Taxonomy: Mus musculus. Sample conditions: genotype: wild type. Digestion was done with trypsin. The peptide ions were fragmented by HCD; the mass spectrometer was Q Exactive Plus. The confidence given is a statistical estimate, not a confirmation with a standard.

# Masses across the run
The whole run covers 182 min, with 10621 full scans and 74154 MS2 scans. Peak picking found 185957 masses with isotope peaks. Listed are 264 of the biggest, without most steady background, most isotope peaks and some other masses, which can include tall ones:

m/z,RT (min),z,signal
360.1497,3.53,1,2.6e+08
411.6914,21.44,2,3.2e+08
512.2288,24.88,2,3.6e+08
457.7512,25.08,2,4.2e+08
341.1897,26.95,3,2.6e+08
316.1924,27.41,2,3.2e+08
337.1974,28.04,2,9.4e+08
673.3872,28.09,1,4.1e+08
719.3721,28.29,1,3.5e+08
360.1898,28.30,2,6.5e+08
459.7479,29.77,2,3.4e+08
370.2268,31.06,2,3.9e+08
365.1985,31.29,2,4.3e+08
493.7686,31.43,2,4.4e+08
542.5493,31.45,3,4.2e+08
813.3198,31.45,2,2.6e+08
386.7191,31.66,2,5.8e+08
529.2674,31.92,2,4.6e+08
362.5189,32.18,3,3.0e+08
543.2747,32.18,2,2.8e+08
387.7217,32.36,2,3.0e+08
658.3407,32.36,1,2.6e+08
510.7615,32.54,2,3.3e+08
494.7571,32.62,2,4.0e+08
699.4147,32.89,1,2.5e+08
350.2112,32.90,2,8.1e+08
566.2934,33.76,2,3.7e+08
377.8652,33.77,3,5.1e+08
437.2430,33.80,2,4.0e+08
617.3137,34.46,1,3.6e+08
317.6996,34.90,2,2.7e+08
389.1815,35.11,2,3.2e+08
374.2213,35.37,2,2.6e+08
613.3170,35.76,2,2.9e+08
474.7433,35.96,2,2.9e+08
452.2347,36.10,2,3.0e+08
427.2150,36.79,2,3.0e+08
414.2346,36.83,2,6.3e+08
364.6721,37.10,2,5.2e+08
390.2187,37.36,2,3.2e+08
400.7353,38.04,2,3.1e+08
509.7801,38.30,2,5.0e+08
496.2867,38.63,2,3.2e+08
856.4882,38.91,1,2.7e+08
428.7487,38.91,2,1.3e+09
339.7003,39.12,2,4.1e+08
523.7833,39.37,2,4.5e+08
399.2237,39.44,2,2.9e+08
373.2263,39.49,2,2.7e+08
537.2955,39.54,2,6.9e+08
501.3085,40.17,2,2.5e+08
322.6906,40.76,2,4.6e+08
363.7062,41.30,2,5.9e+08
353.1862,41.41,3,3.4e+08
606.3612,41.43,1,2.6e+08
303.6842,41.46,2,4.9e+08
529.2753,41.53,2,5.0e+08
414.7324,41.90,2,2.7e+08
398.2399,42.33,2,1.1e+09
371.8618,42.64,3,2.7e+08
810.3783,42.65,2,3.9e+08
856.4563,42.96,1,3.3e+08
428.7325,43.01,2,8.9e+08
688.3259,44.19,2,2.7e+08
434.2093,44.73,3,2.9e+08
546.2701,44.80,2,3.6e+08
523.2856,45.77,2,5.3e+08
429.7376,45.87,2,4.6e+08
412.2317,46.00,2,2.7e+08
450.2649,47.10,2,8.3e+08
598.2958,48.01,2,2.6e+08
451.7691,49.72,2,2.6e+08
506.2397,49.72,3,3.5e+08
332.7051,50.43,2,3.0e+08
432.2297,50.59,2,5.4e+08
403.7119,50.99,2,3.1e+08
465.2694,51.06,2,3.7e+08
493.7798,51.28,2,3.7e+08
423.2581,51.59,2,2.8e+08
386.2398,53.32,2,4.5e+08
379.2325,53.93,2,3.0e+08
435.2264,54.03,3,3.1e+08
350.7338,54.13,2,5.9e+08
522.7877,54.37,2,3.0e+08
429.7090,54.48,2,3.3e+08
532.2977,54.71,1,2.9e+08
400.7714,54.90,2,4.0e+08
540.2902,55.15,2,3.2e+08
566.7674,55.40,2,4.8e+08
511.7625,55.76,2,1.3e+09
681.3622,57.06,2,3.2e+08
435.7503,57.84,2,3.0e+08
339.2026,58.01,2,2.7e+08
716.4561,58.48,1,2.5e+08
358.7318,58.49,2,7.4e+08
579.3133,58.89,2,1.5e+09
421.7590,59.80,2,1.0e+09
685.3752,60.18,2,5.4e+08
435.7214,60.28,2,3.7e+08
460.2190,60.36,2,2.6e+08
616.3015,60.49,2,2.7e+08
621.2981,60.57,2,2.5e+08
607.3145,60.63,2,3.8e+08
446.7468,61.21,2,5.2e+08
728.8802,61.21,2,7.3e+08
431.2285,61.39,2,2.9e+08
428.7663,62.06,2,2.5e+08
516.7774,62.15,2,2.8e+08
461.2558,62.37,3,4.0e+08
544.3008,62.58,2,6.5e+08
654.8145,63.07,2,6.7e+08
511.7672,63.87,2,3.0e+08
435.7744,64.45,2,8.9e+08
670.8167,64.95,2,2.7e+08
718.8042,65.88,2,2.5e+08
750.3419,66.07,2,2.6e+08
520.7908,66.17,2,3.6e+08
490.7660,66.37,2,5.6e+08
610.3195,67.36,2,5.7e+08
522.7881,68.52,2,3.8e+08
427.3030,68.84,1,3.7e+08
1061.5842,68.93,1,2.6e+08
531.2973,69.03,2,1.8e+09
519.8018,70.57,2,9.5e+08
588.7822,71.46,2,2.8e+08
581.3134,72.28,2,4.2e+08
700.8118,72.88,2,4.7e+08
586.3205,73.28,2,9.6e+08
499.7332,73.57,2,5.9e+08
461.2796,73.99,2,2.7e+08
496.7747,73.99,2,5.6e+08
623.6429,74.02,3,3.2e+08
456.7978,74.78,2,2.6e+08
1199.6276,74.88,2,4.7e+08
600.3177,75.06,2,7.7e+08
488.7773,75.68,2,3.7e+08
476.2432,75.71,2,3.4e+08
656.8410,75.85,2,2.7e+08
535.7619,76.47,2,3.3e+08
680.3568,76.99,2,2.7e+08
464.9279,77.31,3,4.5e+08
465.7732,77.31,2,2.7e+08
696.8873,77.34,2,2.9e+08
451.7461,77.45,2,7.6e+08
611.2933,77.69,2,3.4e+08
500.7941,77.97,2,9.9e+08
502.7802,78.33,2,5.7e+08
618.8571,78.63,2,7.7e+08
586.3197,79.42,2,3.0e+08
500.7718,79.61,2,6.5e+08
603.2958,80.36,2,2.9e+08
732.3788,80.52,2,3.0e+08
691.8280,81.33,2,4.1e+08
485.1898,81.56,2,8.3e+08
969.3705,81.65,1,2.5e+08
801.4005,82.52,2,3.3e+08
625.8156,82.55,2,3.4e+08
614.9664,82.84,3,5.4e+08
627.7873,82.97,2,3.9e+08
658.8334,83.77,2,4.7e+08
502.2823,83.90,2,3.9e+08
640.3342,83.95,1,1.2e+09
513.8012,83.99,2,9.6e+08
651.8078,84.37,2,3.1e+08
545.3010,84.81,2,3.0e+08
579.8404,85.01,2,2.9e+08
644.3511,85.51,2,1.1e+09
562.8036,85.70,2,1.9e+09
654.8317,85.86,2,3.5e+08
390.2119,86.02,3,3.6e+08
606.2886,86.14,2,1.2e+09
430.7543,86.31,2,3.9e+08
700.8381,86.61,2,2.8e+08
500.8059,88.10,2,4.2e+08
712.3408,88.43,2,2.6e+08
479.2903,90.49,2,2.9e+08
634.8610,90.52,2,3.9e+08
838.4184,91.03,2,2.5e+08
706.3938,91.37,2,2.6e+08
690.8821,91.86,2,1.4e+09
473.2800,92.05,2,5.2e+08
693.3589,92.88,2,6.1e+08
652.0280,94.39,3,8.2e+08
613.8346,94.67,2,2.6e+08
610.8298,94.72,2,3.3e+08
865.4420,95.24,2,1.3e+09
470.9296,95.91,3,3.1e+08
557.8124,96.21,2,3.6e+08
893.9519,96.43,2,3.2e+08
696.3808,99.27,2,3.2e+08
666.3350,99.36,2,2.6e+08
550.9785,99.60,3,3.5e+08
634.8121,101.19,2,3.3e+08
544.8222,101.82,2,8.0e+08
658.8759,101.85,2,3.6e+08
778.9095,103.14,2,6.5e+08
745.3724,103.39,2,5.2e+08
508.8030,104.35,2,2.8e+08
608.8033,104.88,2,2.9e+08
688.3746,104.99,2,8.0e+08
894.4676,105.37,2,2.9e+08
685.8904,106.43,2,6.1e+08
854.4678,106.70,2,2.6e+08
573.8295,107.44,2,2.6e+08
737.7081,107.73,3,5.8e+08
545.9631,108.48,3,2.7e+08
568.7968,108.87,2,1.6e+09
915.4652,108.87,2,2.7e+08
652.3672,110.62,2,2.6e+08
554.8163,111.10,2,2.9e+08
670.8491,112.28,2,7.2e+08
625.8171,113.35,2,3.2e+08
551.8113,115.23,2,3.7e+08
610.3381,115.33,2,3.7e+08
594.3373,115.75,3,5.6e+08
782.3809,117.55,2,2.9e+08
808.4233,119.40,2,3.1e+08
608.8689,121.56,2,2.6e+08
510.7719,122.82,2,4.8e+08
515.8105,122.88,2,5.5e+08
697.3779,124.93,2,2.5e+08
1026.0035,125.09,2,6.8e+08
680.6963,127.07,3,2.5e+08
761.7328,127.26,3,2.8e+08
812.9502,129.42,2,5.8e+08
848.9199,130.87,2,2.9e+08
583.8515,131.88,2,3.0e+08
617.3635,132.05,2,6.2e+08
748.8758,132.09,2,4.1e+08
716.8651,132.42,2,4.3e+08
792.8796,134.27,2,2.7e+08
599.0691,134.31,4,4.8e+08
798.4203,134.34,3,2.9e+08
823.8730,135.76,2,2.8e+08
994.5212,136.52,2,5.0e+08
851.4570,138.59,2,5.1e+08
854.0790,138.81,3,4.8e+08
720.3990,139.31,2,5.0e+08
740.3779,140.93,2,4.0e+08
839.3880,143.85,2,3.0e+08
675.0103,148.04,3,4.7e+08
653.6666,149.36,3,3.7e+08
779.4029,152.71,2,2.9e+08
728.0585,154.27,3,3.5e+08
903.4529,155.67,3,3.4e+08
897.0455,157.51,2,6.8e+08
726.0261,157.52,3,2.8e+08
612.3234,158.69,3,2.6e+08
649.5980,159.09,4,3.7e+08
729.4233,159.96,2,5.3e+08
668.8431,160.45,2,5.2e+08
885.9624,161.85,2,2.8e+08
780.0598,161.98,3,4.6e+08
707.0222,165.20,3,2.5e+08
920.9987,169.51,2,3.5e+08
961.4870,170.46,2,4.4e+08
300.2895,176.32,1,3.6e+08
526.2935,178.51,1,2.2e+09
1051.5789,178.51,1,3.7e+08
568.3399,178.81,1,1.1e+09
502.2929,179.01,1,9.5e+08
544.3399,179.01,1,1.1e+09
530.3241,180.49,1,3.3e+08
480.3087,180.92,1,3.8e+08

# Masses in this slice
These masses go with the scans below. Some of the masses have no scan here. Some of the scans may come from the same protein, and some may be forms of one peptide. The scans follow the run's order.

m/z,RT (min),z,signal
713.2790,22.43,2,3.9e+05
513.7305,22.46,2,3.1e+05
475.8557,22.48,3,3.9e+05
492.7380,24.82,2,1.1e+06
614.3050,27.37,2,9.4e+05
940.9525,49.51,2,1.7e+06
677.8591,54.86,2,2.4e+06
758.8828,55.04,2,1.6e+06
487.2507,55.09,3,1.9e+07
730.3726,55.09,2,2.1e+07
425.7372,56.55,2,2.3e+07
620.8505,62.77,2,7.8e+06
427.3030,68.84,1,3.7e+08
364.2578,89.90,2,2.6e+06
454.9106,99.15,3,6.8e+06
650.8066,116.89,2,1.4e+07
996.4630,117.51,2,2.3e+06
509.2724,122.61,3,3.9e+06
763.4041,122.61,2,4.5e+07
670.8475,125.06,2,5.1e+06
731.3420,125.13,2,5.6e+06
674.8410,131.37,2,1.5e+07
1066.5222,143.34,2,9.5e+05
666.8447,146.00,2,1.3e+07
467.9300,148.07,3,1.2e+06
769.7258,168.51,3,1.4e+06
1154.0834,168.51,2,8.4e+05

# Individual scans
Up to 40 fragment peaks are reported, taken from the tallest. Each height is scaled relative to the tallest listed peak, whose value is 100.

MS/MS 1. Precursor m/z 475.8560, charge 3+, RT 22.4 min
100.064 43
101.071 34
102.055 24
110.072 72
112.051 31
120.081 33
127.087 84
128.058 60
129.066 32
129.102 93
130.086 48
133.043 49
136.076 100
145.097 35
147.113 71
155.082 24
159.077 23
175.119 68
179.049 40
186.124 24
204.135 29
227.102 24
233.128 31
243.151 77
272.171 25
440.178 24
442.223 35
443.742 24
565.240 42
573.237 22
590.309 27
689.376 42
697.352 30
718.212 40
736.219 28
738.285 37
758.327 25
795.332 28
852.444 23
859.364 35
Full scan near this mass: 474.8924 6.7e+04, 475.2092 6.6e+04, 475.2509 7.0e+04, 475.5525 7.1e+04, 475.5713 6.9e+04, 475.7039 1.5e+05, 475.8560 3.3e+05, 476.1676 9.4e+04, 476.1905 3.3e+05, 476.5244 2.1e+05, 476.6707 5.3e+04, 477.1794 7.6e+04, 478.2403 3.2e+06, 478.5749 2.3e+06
Ions assigned: [(147.113, "y1 +K"), (573.237, "y4 +HC[Carbamidomethyl]E"), (758.327, "y6 +GQ"), (859.364, "y7 +T"), (129.102, "y1-H2O"), (130.086, "y1-NH3"), (133.043, "a1"), (101.071, "imm(Q)"), (102.055, "imm(E)"), (110.072, "imm(H)"), (136.076, "imm(Y)")]
Peptide: C[Carbamidomethyl]DAGYTGQHC[Carbamidomethyl]EK
Confidence in the match: high, 90%

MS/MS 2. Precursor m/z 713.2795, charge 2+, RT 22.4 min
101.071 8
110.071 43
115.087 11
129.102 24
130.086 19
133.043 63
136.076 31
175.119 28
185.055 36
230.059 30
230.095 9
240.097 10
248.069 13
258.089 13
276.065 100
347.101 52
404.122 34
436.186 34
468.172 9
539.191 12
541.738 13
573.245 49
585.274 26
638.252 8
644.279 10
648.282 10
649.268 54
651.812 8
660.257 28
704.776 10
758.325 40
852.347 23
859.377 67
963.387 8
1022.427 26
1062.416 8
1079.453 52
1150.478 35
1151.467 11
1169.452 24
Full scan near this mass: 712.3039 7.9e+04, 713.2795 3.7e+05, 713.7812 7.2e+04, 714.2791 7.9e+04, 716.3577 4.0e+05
The same neutral mass as scan 1, at another charge and at about the same time. Recurring here: that scan's y4, y6 and y7.
Ions assigned: [(436.186, "y3 +C[Carbamidomethyl]EK"), (573.245, "y4 +H"), (758.325, "y6 +GQ"), (859.377, "y7 +T"), (1022.427, "y8 +Y"), (1079.453, "y9 +G"), (1150.478, "y10 +A"), (276.065, "b2 +C[Carbamidomethyl]D"), (347.101, "b3 +A"), (404.122, "b4 +G"), (129.102, "y1-H2O"), (130.086, "y1-NH3"), (1062.416, "y9-NH3"), (133.043, "a1"), (248.069, "a2"), (101.071, "imm(Q)"), (110.071, "imm(H)"), (136.076, "imm(Y)")]
Peptide: C[Carbamidomethyl]DAGYTGQHC[Carbamidomethyl]EK
Confidence in the match: very high, 99%

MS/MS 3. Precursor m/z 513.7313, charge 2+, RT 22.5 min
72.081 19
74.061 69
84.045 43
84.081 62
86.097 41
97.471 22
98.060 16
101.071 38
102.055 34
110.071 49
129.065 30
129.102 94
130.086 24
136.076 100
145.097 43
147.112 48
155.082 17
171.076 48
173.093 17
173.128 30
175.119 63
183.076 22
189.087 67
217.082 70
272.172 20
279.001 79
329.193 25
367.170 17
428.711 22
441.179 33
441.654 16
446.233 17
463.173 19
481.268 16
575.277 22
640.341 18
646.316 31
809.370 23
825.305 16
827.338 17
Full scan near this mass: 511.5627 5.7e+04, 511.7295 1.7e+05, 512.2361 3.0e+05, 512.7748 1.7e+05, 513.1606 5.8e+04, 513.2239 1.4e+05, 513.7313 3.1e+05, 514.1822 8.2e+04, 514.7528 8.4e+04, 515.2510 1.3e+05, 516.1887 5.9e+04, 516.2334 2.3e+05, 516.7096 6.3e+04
Ions assigned: [(147.112, "y1 +K"), (446.233, "y4 +NAN"), (575.277, "y5 +E"), (646.316, "y6 +A"), (809.370, "y7 +Y"), (217.082, "b2 +TD"), (129.102, "y1-H2O"), (130.086, "y1-NH3"), (74.061, "a1"), (189.087, "a2"), (84.045, "imm(E-H2O)"), (84.081, "imm(K-NH3)"), (102.055, "imm(E)"), (136.076, "imm(Y)")]
Peptide: TDYAENANK at M+1
Confidence in the match: very high, 99%

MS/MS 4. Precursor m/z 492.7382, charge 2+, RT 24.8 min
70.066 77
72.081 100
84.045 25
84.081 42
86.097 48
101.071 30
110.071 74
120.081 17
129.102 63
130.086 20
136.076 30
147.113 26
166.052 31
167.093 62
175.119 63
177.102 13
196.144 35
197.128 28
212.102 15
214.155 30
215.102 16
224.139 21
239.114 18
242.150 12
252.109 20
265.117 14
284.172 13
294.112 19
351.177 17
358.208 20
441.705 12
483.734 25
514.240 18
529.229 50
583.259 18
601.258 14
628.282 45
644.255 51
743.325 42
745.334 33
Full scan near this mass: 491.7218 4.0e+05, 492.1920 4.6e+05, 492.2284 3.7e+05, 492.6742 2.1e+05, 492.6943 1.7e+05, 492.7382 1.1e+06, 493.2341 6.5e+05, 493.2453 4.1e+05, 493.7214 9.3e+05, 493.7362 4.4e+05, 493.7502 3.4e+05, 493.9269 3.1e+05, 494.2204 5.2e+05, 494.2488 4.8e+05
Ions assigned: [(175.119, "y1 +R"), (529.229, "y4 +GC[Carbamidomethyl]H"), (265.117, "y4++"), (644.255, "y5 +D"), (743.325, "y6 +V"), (242.150, "b2 +QL"), (224.139, "b2-H2O"), (101.071, "a1"), (214.155, "a2"), (483.734, "p-H2O++"), (215.102, "VD internal"), (72.081, "imm(V)"), (84.045, "imm(Q-NH3)"), (86.097, "imm(L/I)"), (110.071, "imm(H)")]
Peptide: QLVDGC[Carbamidomethyl]HR
Confidence in the match: very high, 99%

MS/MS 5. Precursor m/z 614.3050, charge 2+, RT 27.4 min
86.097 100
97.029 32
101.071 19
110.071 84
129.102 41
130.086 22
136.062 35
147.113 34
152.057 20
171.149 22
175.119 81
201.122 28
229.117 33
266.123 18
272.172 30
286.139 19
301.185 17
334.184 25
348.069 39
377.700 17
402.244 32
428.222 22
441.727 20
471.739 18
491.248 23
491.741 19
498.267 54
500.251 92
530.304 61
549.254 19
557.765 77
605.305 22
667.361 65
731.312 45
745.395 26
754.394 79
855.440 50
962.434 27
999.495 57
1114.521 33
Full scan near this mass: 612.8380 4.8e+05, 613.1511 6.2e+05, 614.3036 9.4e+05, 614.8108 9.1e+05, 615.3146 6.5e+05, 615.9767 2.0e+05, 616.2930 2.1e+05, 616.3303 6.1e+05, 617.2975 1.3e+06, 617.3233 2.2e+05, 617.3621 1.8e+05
Ions assigned: [(175.119, "y1 +R"), (402.244, "y3 +NL"), (530.304, "y4 +Q"), (667.361, "y5 +H"), (334.184, "y5++"), (754.394, "y6 +S"), (377.700, "y6++"), (855.440, "y7 +T"), (428.222, "y7++"), (471.739, "y8++ +S"), (999.495, "y9 +G"), (500.251, "y9++"), (1114.521, "y10 +D"), (557.765, "y10++"), (229.117, "b2 +LD"), (286.139, "b3 +G"), (491.248, "y9-H2O++"), (491.741, "y9-NH3++"), (549.254, "y10-NH3++"), (201.122, "a2"), (605.305, "p-H2O++"), (266.123, "HQ internal"), (86.097, "imm(L/I)"), (101.071, "imm(Q)"), (110.071, "imm(H)")]
Peptide: LDGSTSHQNLR
Confidence in the match: very high, 99%

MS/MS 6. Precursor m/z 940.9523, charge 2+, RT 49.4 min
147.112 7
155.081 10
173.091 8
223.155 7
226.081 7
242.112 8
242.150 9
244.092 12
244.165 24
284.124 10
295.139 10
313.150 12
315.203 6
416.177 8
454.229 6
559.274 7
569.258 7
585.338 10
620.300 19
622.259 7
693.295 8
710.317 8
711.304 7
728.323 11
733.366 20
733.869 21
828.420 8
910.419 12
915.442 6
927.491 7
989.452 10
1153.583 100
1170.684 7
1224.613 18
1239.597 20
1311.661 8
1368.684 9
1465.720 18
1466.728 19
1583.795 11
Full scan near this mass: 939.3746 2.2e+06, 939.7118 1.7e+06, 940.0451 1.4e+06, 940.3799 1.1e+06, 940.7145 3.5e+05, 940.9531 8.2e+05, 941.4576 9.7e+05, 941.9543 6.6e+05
Ions assigned: [(147.112, "y1 +K"), (244.165, "y2 +P"), (315.203, "y3 +A"), (585.338, "y6 +AQA"), (828.420, "y8 +QD"), (927.491, "y9 +V"), (1153.583, "y11 +PE"), (1224.613, "y12 +A"), (1311.661, "y13 +S"), (1368.684, "y14 +G"), (1465.720, "y15 +P"), (733.366, "y15++"), (173.091, "b2 +AT"), (416.177, "b4 +EN"), (728.323, "b8"), (155.081, "b2-H2O"), (284.124, "b3-H2O"), (710.317, "b8-H2O"), (711.304, "b8-NH3"), (226.081, "EN-H2O internal"), (242.112, "PGS internal"), (244.092, "EN internal"), (313.150, "PGSA internal"), (454.229, "PEVQ internal"), (569.258, "PEVQD internal"), (733.869, "y15++ iso1"), (1466.728, "y15 iso1")]
Peptide: ATENPGSAPEVQDAQAAPK
Confidence in the match: very high, 99%

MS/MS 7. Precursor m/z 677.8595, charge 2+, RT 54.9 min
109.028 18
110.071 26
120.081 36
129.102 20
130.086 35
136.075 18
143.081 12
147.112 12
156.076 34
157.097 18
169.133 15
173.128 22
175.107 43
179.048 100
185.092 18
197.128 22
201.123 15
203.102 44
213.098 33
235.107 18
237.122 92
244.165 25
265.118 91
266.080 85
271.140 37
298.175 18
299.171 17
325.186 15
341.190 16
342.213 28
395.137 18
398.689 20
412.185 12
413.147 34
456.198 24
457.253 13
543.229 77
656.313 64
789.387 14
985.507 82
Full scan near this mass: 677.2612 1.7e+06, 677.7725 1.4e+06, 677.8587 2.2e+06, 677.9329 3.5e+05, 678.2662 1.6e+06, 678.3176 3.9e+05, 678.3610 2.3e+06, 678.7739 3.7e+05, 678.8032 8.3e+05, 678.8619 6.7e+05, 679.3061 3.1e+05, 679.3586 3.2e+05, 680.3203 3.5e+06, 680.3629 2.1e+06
Ions assigned: [(147.112, "y1 +K"), (341.190, "y3 +HG"), (789.387, "y7"), (985.507, "y9 +PV"), (143.081, "b2 +AA"), (271.140, "b4 +AG"), (129.102, "y1-H2O"), (130.086, "y1-NH3"), (110.071, "imm(H)"), (136.075, "imm(Y)")]
Peptide: AAAGVPVVEGYHGK
Confidence in the match: moderate, 80%
Other contenders: anything else (very low, 20%)

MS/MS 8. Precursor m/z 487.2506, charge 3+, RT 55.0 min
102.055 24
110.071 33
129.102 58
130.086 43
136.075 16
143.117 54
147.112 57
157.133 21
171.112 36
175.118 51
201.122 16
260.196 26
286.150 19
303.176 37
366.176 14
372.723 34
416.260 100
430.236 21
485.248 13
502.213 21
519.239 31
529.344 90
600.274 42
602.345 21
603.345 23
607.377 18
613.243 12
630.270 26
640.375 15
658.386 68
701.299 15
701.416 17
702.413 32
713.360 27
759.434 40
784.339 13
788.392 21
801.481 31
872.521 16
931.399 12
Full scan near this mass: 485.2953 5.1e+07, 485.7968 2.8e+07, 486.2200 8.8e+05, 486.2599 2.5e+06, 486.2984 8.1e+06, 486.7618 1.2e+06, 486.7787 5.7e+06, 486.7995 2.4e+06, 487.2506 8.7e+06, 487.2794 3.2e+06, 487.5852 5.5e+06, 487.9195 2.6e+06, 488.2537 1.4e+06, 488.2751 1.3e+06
Ions assigned: [(175.118, "y1 +R"), (303.176, "y2 +Q"), (416.260, "y3 +L"), (529.344, "y4 +I"), (658.386, "y5 +E"), (759.434, "y6 +T"), (502.213, "b4"), (630.270, "b5 +Q"), (931.399, "b8 +ATE"), (286.150, "y2-NH3"), (640.375, "y5-H2O"), (613.243, "b5-NH3"), (784.339, "b7-H2O"), (102.055, "imm(E)")]
Peptide: KEEDQATEILQR
Confidence in the match: very high, 99%

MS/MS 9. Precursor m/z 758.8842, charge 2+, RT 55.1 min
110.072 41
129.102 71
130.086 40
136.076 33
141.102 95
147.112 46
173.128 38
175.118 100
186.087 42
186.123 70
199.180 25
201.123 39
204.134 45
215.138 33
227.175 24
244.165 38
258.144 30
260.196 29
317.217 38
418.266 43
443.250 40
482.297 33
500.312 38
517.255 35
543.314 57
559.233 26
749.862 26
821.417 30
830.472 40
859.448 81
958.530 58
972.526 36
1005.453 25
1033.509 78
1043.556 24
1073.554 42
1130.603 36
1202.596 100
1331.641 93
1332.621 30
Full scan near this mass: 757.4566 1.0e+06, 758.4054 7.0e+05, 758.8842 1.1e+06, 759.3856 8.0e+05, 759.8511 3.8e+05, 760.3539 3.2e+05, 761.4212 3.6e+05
Ions assigned: [(175.118, "y1 +R"), (830.472, "y7"), (958.530, "y8 +Q"), (1073.554, "y9 +D"), (1202.596, "y10 +E"), (1331.641, "y11 +E"), (559.233, "b4")]
Peptide: K[Carbamidomethyl]EEDQATEILQR
Confidence in the match: moderate, 80%
Other contenders: [Carbamidomethyl]-KEEDQATEILQR (very low, 10%)
The peaks do not settle the modification site.

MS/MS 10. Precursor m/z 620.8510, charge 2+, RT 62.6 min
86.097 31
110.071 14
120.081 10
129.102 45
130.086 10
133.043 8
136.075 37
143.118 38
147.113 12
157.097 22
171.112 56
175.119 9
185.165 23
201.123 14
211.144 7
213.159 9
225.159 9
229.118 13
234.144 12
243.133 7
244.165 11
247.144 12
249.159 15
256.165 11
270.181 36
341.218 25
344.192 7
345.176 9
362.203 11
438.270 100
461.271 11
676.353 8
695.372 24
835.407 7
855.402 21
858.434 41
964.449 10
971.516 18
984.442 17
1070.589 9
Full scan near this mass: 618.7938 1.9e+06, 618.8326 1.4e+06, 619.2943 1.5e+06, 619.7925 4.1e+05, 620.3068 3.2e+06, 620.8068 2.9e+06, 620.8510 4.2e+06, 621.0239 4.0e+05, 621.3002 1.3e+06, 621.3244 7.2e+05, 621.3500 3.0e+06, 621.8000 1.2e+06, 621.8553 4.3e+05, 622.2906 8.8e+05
Ions assigned: [(147.113, "y1 +K"), (244.165, "y2 +P"), (341.218, "y3 +P"), (438.270, "y4 +P"), (695.372, "y6 +QE"), (858.434, "y7 +Y"), (971.516, "y8 +I"), (1070.589, "y9 +V"), (171.112, "b2 +AV"), (270.181, "b3 +V"), (129.102, "y1-H2O"), (130.086, "y1-NH3"), (143.118, "a2"), (185.165, "VI-CO internal"), (213.159, "VI internal"), (86.097, "imm(L/I)"), (136.075, "imm(Y)")]
Peptide: AVVIYQEPPPK
Confidence in the match: very high, 99%

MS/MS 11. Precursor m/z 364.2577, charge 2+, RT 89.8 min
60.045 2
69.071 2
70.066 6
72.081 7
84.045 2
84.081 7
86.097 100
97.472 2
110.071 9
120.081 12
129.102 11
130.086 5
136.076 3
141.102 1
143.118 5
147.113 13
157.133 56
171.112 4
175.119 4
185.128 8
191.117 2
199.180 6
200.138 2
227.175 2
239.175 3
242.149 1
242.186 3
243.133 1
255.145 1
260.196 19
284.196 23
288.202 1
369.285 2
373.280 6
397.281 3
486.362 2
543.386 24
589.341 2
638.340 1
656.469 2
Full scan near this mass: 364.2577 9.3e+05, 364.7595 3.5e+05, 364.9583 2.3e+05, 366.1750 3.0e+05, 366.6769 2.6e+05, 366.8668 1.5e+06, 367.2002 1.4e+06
Ions assigned: [(147.113, "y1 +K"), (260.196, "y2 +L"), (373.280, "y3 +I"), (486.362, "y4 +L"), (543.386, "y5 +G"), (656.469, "y6 +L"), (185.128, "b2 +AL"), (242.149, "b3 +G"), (129.102, "y1-H2O"), (130.086, "y1-NH3"), (242.186, "y2-H2O"), (157.133, "a2"), (143.118, "LG-CO internal"), (171.112, "LG internal"), (199.180, "LI-CO internal"), (227.175, "LI internal"), (284.196, "LGL internal"), (397.281, "LGLI internal"), (84.081, "imm(K-NH3)"), (86.097, "imm(L/I)")]
Peptide: ALGLILK
Confidence in the match: very high, 98%

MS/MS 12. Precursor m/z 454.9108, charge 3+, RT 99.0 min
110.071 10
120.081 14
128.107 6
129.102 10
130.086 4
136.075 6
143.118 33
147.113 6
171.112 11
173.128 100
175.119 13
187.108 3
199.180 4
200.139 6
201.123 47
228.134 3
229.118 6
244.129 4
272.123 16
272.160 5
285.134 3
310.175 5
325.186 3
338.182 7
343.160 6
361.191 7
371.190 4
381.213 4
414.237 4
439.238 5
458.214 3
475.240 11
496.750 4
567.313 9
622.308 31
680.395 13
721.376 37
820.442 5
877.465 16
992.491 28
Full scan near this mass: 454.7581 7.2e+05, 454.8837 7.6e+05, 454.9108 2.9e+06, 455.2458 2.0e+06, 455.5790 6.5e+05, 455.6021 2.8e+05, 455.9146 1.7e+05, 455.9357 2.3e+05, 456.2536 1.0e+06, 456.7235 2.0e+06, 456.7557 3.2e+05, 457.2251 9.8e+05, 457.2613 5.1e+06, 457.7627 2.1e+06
Ions assigned: [(175.119, "y1 +R"), (338.182, "y2 +Y"), (475.240, "y3 +H"), (622.308, "y4 +F"), (721.376, "y5 +V"), (361.191, "y5++"), (820.442, "y6 +V"), (877.465, "y7 +G"), (439.238, "y7++"), (992.491, "y8 +D"), (496.750, "y8++"), (201.123, "b2 +SL"), (272.160, "b3 +A"), (458.214, "y3-NH3"), (173.128, "a2"), (143.118, "AV-CO internal"), (171.112, "AV internal"), (272.123, "VDG internal"), (285.134, "FH internal"), (343.160, "AVDG internal"), (371.190, "VDGV internal"), (110.071, "imm(H)"), (120.081, "imm(F)"), (136.075, "imm(Y)")]
Peptide: SLAVDGVVFHYR
Confidence in the match: very high, 99%

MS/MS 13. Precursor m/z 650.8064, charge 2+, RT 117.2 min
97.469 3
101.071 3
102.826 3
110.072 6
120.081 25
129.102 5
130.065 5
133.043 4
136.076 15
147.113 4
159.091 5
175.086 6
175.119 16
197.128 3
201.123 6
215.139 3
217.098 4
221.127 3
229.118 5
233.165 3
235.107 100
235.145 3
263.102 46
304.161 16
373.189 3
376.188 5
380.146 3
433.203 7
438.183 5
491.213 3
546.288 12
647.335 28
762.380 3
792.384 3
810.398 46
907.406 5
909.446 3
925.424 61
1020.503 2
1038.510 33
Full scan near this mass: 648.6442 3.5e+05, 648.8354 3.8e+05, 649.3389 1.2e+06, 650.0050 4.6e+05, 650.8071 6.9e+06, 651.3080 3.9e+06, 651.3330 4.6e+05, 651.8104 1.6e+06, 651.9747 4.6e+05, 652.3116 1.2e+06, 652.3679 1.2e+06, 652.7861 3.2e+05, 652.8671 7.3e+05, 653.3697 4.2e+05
Ions assigned: [(175.119, "y1 +R"), (304.161, "y2 +E"), (433.203, "y3 +E"), (546.288, "y4 +L"), (647.335, "y5 +T"), (810.398, "y6 +Y"), (925.424, "y7 +N[Deamidated]"), (1038.510, "y8 +L"), (263.102, "b2 +DF"), (376.188, "b3 +L"), (491.213, "b4 +N[Deamidated]"), (792.384, "y6-H2O"), (907.406, "y7-H2O"), (1020.503, "y8-H2O"), (235.107, "a2"), (197.128, "TL-H2O internal"), (201.123, "LN[Deamidated]-CO internal"), (215.139, "TL internal"), (229.118, "LN[Deamidated] internal"), (380.146, "N[Deamidated]YT internal"), (120.081, "imm(F)"), (136.076, "imm(Y)")]
Peptide: DFLN[Deamidated]YTLEER
Confidence in the match: very high, 99%

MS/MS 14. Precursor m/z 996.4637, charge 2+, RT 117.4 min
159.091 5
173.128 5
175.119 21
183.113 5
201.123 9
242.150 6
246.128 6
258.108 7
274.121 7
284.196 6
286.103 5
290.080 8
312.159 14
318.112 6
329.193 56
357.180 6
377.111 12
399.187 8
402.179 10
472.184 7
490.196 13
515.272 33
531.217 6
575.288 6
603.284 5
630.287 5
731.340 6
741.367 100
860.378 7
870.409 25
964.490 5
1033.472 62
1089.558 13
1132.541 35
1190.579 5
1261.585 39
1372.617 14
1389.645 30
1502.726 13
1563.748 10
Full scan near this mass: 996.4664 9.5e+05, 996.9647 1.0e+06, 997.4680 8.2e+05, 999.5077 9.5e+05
Ions assigned: [(175.119, "y1 +R"), (329.193, "y3 +PG"), (515.272, "y4 +W"), (741.367, "y6 +PE"), (870.409, "y7 +E"), (1033.472, "y8 +Y"), (1132.541, "y9 +V"), (1261.585, "y10 +E"), (1389.645, "y11 +Q"), (1502.726, "y12 +L"), (201.123, "b2 +LS"), (490.196, "b4 +EC[Carbamidomethyl]"), (603.284, "b5 +L"), (731.340, "b6 +Q"), (860.378, "b7 +E"), (1372.617, "y11-NH3"), (183.113, "b2-H2O"), (472.184, "b4-H2O"), (173.128, "a2"), (575.288, "a5"), (242.150, "LQ internal"), (246.128, "C[Carbamidomethyl]L-CO internal"), (258.108, "QE internal"), (274.121, "C[Carbamidomethyl]L internal"), (290.080, "EC[Carbamidomethyl] internal"), (377.111, "SEC[Carbamidomethyl] internal"), (402.179, "C[Carbamidomethyl]LQ internal"), (159.091, "imm(W)")]
Peptide: LSEC[Carbamidomethyl]LQEVYEPEWPGR
Confidence in the match: very high, 99%

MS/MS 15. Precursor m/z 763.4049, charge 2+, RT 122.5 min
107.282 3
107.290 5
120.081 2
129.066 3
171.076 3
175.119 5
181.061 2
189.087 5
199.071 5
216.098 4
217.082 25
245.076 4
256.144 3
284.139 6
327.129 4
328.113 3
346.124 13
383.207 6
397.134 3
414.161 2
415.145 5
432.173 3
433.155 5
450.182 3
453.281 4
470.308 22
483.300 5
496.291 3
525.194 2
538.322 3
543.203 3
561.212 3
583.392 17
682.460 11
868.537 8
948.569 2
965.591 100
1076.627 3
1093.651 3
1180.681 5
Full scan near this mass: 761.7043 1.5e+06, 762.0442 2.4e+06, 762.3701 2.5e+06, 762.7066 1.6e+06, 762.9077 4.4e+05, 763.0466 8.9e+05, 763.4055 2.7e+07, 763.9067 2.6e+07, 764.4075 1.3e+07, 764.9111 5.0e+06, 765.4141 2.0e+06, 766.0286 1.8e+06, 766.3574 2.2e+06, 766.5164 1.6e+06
Ions assigned: [(175.119, "y1 +R"), (470.308, "y4 +PVV"), (583.392, "y5 +L"), (682.460, "y6 +V"), (868.537, "y7 +W"), (965.591, "y8 +P"), (483.300, "y8++"), (1093.651, "y9 +Q"), (1180.681, "y10 +S"), (217.082, "b2 +TD"), (346.124, "b3 +E"), (433.155, "b4 +S"), (561.212, "b5 +Q"), (453.281, "y4-NH3"), (948.569, "y8-NH3"), (1076.627, "y9-NH3"), (199.071, "b2-H2O"), (328.113, "b3-H2O"), (415.145, "b4-H2O"), (543.203, "b5-H2O"), (189.087, "a2"), (216.098, "SQ internal"), (245.076, "DE internal"), (256.144, "PW-CO internal"), (284.139, "PW internal"), (383.207, "PWV internal"), (496.291, "PWVL internal")]
Peptide: TDESQPWVLPVVR
Confidence in the match: very high, 99%

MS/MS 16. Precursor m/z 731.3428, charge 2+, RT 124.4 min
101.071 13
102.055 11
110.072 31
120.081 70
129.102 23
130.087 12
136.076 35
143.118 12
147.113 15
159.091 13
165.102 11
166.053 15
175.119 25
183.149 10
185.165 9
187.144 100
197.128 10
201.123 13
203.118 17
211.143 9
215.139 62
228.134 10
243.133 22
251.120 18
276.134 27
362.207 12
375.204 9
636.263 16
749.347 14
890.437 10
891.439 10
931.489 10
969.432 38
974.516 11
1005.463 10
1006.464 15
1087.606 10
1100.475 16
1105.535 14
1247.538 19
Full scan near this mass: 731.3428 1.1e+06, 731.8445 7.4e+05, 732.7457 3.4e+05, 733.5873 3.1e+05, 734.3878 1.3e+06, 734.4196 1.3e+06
Ions assigned: [(147.113, "y1 +K"), (636.263, "y5"), (749.347, "y6 +L"), (969.432, "y8 +GY"), (1100.475, "y9 +M"), (1247.538, "y10 +F"), (215.139, "b2 +TI"), (362.207, "b3 +F"), (129.102, "y1-H2O"), (130.087, "y1-NH3"), (197.128, "b2-H2O"), (187.144, "a2"), (228.134, "LN internal"), (102.055, "imm(E)"), (120.081, "imm(F)"), (136.076, "imm(Y)")]
Peptide: TIFMGYLNMEDK
Confidence in the match: very high, 99%

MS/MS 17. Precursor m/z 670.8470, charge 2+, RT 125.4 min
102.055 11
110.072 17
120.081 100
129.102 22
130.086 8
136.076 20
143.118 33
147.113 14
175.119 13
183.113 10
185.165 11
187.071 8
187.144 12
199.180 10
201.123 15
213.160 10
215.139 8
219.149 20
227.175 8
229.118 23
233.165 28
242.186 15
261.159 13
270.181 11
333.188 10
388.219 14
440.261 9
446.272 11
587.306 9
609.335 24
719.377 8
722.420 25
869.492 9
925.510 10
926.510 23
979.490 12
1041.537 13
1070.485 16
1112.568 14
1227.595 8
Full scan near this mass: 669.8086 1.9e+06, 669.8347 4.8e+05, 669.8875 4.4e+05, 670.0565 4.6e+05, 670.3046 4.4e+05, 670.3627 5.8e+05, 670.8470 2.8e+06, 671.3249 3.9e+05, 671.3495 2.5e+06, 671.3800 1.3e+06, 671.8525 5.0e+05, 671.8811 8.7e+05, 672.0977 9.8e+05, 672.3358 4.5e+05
Ions assigned: [(175.119, "y1 +R"), (333.188, "y3 +TG"), (446.272, "y4 +I"), (609.335, "y5 +Y"), (722.420, "y6 +L"), (869.492, "y7 +F"), (926.510, "y8 +G"), (1041.537, "y9 +D"), (1112.568, "y10 +A"), (1227.595, "y11 +D"), (229.118, "b2 +LD"), (201.123, "a2"), (187.071, "DA internal"), (187.144, "IT-CO internal"), (215.139, "IT internal"), (233.165, "FL-CO internal"), (261.159, "FL internal"), (120.081, "imm(F)"), (136.076, "imm(Y)")]
Peptide: LDADGFLYITGR
Confidence in the match: very high, 99%

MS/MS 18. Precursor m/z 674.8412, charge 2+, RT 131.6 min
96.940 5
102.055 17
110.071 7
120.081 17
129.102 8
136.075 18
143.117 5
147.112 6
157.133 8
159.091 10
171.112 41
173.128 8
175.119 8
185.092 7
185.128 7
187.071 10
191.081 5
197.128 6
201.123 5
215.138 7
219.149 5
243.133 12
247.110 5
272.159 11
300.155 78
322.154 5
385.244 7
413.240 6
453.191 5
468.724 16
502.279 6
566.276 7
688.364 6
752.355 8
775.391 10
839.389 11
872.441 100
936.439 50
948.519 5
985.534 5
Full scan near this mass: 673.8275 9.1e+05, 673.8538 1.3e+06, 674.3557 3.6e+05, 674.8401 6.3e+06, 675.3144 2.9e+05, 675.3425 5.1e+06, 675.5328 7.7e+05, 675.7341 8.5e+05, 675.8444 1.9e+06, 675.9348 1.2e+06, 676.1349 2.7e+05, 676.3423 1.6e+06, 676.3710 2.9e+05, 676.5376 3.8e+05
Ions assigned: [(175.119, "y1 +R"), (322.154, "y2 +M[Oxidation]"), (453.191, "y3 +M"), (566.276, "y4 +I"), (752.355, "y5 +W"), (839.389, "y6 +S"), (936.439, "y7 +P"), (468.724, "y7++"), (171.112, "b2 +LG"), (300.155, "b3 +E"), (413.240, "b4 +L"), (502.279, "y4-CH4SO"), (775.391, "y6-CH4SO"), (872.441, "y7-CH4SO"), (143.117, "a2"), (272.159, "a3"), (385.244, "a4"), (185.092, "PS internal"), (187.071, "GE internal"), (215.138, "EL-CO internal"), (243.133, "EL internal"), (102.055, "imm(E)"), (159.091, "imm(W)")]
Peptide: LGELPSWIMM[Oxidation]R
Confidence in the match: high, 90%
Other contenders: LGELPSWIM[Oxidation]MR (very low, 10%)
The peaks do not settle the modification site.

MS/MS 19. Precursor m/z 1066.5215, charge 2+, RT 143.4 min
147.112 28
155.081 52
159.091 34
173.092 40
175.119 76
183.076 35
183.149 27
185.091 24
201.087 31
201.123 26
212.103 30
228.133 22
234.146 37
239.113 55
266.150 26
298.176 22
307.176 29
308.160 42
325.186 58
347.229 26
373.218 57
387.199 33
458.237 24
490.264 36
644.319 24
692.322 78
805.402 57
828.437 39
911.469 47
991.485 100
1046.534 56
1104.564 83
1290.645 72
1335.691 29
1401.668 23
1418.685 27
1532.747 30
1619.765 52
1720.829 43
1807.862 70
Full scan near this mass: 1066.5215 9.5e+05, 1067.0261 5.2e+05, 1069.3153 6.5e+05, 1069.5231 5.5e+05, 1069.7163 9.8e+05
Ions assigned: [(175.119, "y1 +R"), (490.264, "y4 +DTV"), (692.322, "y6 +SD"), (805.402, "y7 +I"), (991.485, "y8 +W"), (1104.564, "y9 +L"), (1290.645, "y10 +W"), (1418.685, "y11 +Q"), (1532.747, "y12 +N"), (1619.765, "y13 +S"), (1720.829, "y14 +T"), (1807.862, "y15 +S"), (212.103, "b2 +NP"), (325.186, "b3 +L"), (1401.668, "y11-NH3"), (307.176, "b3-H2O"), (308.160, "b3-NH3"), (201.123, "LS internal"), (298.176, "PLS internal"), (387.199, "WIS internal"), (159.091, "imm(W)")]
Peptide: NPLSTSNQWLWISDDTVR
Confidence in the match: very high, 99%

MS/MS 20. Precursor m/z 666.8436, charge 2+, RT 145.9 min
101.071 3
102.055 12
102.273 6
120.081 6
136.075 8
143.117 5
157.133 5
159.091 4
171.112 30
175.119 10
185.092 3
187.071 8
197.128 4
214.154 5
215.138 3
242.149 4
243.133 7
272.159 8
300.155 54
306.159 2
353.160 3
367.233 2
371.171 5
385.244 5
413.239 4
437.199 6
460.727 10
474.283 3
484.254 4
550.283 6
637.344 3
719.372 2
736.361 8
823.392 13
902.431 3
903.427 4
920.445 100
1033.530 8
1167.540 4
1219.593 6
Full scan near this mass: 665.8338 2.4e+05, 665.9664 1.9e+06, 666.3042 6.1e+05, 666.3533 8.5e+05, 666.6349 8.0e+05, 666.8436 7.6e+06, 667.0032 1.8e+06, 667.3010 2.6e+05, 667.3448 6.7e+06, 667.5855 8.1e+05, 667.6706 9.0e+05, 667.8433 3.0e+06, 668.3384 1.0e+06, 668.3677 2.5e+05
Compared with scan 18, the neutral mass is about 16.00 Da lighter. Recurring here: scan 18's b2, b3, b4 and y1. Shifted by that mass: that scan's y2 to 306.159, y3 to 437.199, y4 to 550.283, y5 to 736.361, y6 to 823.392.
Ions assigned: [(175.119, "y1 +R"), (306.159, "y2 +M"), (437.199, "y3 +M"), (550.283, "y4 +I"), (736.361, "y5 +W"), (823.392, "y6 +S"), (920.445, "y7 +P"), (460.727, "y7++"), (1033.530, "y8 +L"), (1219.593, "y10 +GE"), (171.112, "b2 +LG"), (300.155, "b3 +E"), (413.239, "b4 +L"), (902.431, "y7-H2O"), (903.427, "y7-NH3"), (143.117, "a2"), (272.159, "a3"), (385.244, "a4"), (185.092, "PS internal"), (187.071, "GE internal"), (215.138, "EL-CO internal"), (243.133, "EL internal"), (353.160, "PSW-H2O internal"), (371.171, "PSW internal"), (484.254, "LPSW internal"), (102.055, "imm(E)"), (159.091, "imm(W)")]
Peptide: LGELPSWIMMR
Confidence in the match: very high, 99%

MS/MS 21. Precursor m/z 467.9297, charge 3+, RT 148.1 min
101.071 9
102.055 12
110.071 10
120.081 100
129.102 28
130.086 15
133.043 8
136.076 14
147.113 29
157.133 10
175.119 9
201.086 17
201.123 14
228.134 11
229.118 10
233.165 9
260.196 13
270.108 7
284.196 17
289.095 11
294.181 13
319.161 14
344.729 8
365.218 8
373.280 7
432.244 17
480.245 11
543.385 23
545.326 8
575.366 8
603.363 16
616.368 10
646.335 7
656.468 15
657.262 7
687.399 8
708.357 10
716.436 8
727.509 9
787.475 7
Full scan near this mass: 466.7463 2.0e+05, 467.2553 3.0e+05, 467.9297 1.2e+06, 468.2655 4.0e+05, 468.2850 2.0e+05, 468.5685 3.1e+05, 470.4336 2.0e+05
Relative to scan 11, this peptide measures about 674.27 Da heavier. Shared peaks include scan 11's y1, y2, y3, y5 and y6.
Ions assigned: [(147.113, "y1 +K"), (260.196, "y2 +L"), (373.280, "y3 +I"), (543.385, "y5 +GL"), (656.468, "y6 +L"), (727.509, "y7 +A"), (129.102, "y1-H2O"), (130.086, "y1-NH3"), (657.262, "b6-H2O"), (102.055, "a1"), (284.196, "LGL internal"), (101.071, "imm(Q)"), (133.043, "imm(C(cam))")]
Peptide: ESVC[Carbamidomethyl]QAALGLILK
Confidence in the match: very high, 99%
Apparently also in the isolation window: LRYGLLAAILGDK (3+, m/z 468.29): y3 319.161, y4 432.244, y5 545.326, b5 603.363, y6 616.368, y7 687.399, b7 787.475

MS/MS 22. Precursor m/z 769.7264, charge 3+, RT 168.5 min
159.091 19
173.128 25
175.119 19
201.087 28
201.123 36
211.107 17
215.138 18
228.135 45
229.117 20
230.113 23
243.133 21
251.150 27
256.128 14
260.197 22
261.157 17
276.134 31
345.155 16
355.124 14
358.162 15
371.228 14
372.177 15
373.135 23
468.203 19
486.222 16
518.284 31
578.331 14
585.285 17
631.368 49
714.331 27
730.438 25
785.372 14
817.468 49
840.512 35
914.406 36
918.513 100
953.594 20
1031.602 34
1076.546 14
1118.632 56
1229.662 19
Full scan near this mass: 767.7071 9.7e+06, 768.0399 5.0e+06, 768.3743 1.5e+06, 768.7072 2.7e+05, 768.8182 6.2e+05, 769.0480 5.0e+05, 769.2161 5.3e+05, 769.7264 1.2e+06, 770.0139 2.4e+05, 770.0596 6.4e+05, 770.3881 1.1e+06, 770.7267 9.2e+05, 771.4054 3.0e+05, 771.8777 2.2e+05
Ions assigned: [(260.197, "y2 +LK"), (518.284, "y4 +EE"), (631.368, "y5 +L"), (730.438, "y6 +V"), (817.468, "y7 +S"), (918.513, "y8 +T"), (1031.602, "y9 +L"), (1118.632, "y10 +S"), (228.135, "b2 +VQ"), (585.285, "b5 +EDL"), (714.331, "b6 +E"), (785.372, "b7 +A"), (914.406, "b8 +E"), (371.228, "y3-H2O"), (1229.662, "y11-NH3"), (211.107, "b2-NH3"), (173.128, "SL-CO internal"), (201.087, "EA internal"), (201.123, "SL internal"), (215.138, "LT internal"), (229.117, "DL internal"), (243.133, "LE internal"), (276.134, "FQ internal"), (355.124, "QED-H2O internal"), (358.162, "EDL internal"), (372.177, "LEE internal"), (373.135, "QED internal"), (486.222, "QEDL internal")]
Peptide: VQEDLEAEFQSLTSVLEELK
Confidence in the match: very high, 99%

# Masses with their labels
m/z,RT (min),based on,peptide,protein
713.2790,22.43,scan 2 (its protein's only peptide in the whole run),C[Carbamidomethyl]DAGYTGQHC[Carbamidomethyl]EK,Tmeff2 (rests on one peptide)
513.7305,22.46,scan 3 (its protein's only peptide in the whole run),TDYAENANK at M+1,Tmeff2 (rests on one peptide)
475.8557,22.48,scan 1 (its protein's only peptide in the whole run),C[Carbamidomethyl]DAGYTGQHC[Carbamidomethyl]EK,Tmeff2 (rests on one peptide)
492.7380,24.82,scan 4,QLVDGC[Carbamidomethyl]HR,Snta1
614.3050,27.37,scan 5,LDGSTSHQNLR,Fsd1
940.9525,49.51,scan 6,ATENPGSAPEVQDAQAAPK,Usp30
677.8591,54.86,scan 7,AAAGVPVVEGYHGK (uncertain),"Mccc1, if the peptide is right"
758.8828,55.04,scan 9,K[Carbamidomethyl]EEDQATEILQR (site uncertain),Slc2a3
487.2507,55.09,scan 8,KEEDQATEILQR,Slc2a3
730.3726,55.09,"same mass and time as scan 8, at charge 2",KEEDQATEILQR,Slc2a3
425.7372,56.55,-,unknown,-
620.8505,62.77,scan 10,AVVIYQEPPPK,Acsbg1
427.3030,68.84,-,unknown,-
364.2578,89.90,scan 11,ALGLILK,Mccc1
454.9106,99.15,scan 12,SLAVDGVVFHYR,Vcan
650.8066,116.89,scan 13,DFLN[Deamidated]YTLEER,Slc2a3
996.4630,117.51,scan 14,LSEC[Carbamidomethyl]LQEVYEPEWPGR,Bin1
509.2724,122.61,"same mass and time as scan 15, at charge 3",TDESQPWVLPVVR,Got1
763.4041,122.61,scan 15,TDESQPWVLPVVR,Got1
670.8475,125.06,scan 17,LDADGFLYITGR,Acsbg1
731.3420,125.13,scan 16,TIFMGYLNMEDK,Acsbg1
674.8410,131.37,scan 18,LGELPSWIMM[Oxidation]R (site uncertain),Atp5mf
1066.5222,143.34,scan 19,NPLSTSNQWLWISDDTVR,Usp30
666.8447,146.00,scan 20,LGELPSWIMMR,Atp5mf
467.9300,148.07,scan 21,ESVC[Carbamidomethyl]QAALGLILK,Mccc1
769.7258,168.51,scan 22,VQEDLEAEFQSLTSVLEELK,Fsd1
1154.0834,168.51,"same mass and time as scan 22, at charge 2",VQEDLEAEFQSLTSVLEELK,Fsd1

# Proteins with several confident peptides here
- Scans 1, 2 and 3: 2 peptides of Tomoregulin-2 (Tmeff2, Q9QYM9). These scans cover residues 245-253 and 291-302 of its 374 residues.
- Scans 5 and 22: 2 peptides of Fibronectin type III and SPRY domain-containing protein 1 (Fsd1, Q7TPM6). These scans cover residues 43-62 and 272-282 of its 496 residues.
- Scans 6 and 19: 2 peptides of Ubiquitin carboxyl-terminal hydrolase 30 (Usp30, Q3UN04). These scans cover residues 370-388 and 465-482 of its 517 residues.
- Scans 8, 9 and 13: 2 peptides of Solute carrier family 2, facilitated glucose transporter member 3 (Slc2a3, P32037). These scans cover residues 40-49 and 217-228 of its 493 residues.
- Scans 10, 16 and 17: 3 peptides of Long-chain-fatty-acid--CoA ligase ACSBG1 (Acsbg1, Q99PU5). These scans cover residues 228-238, 521-532 and 551-562 of its 721 residues.
- Scans 11 and 21: 2 peptides of Methylcrotonoyl-CoA carboxylase subunit alpha, mitochondrial (Mccc1, Q99MR8). These scans cover residues 502-514 of its 717 residues. Scan 7 may belong here too.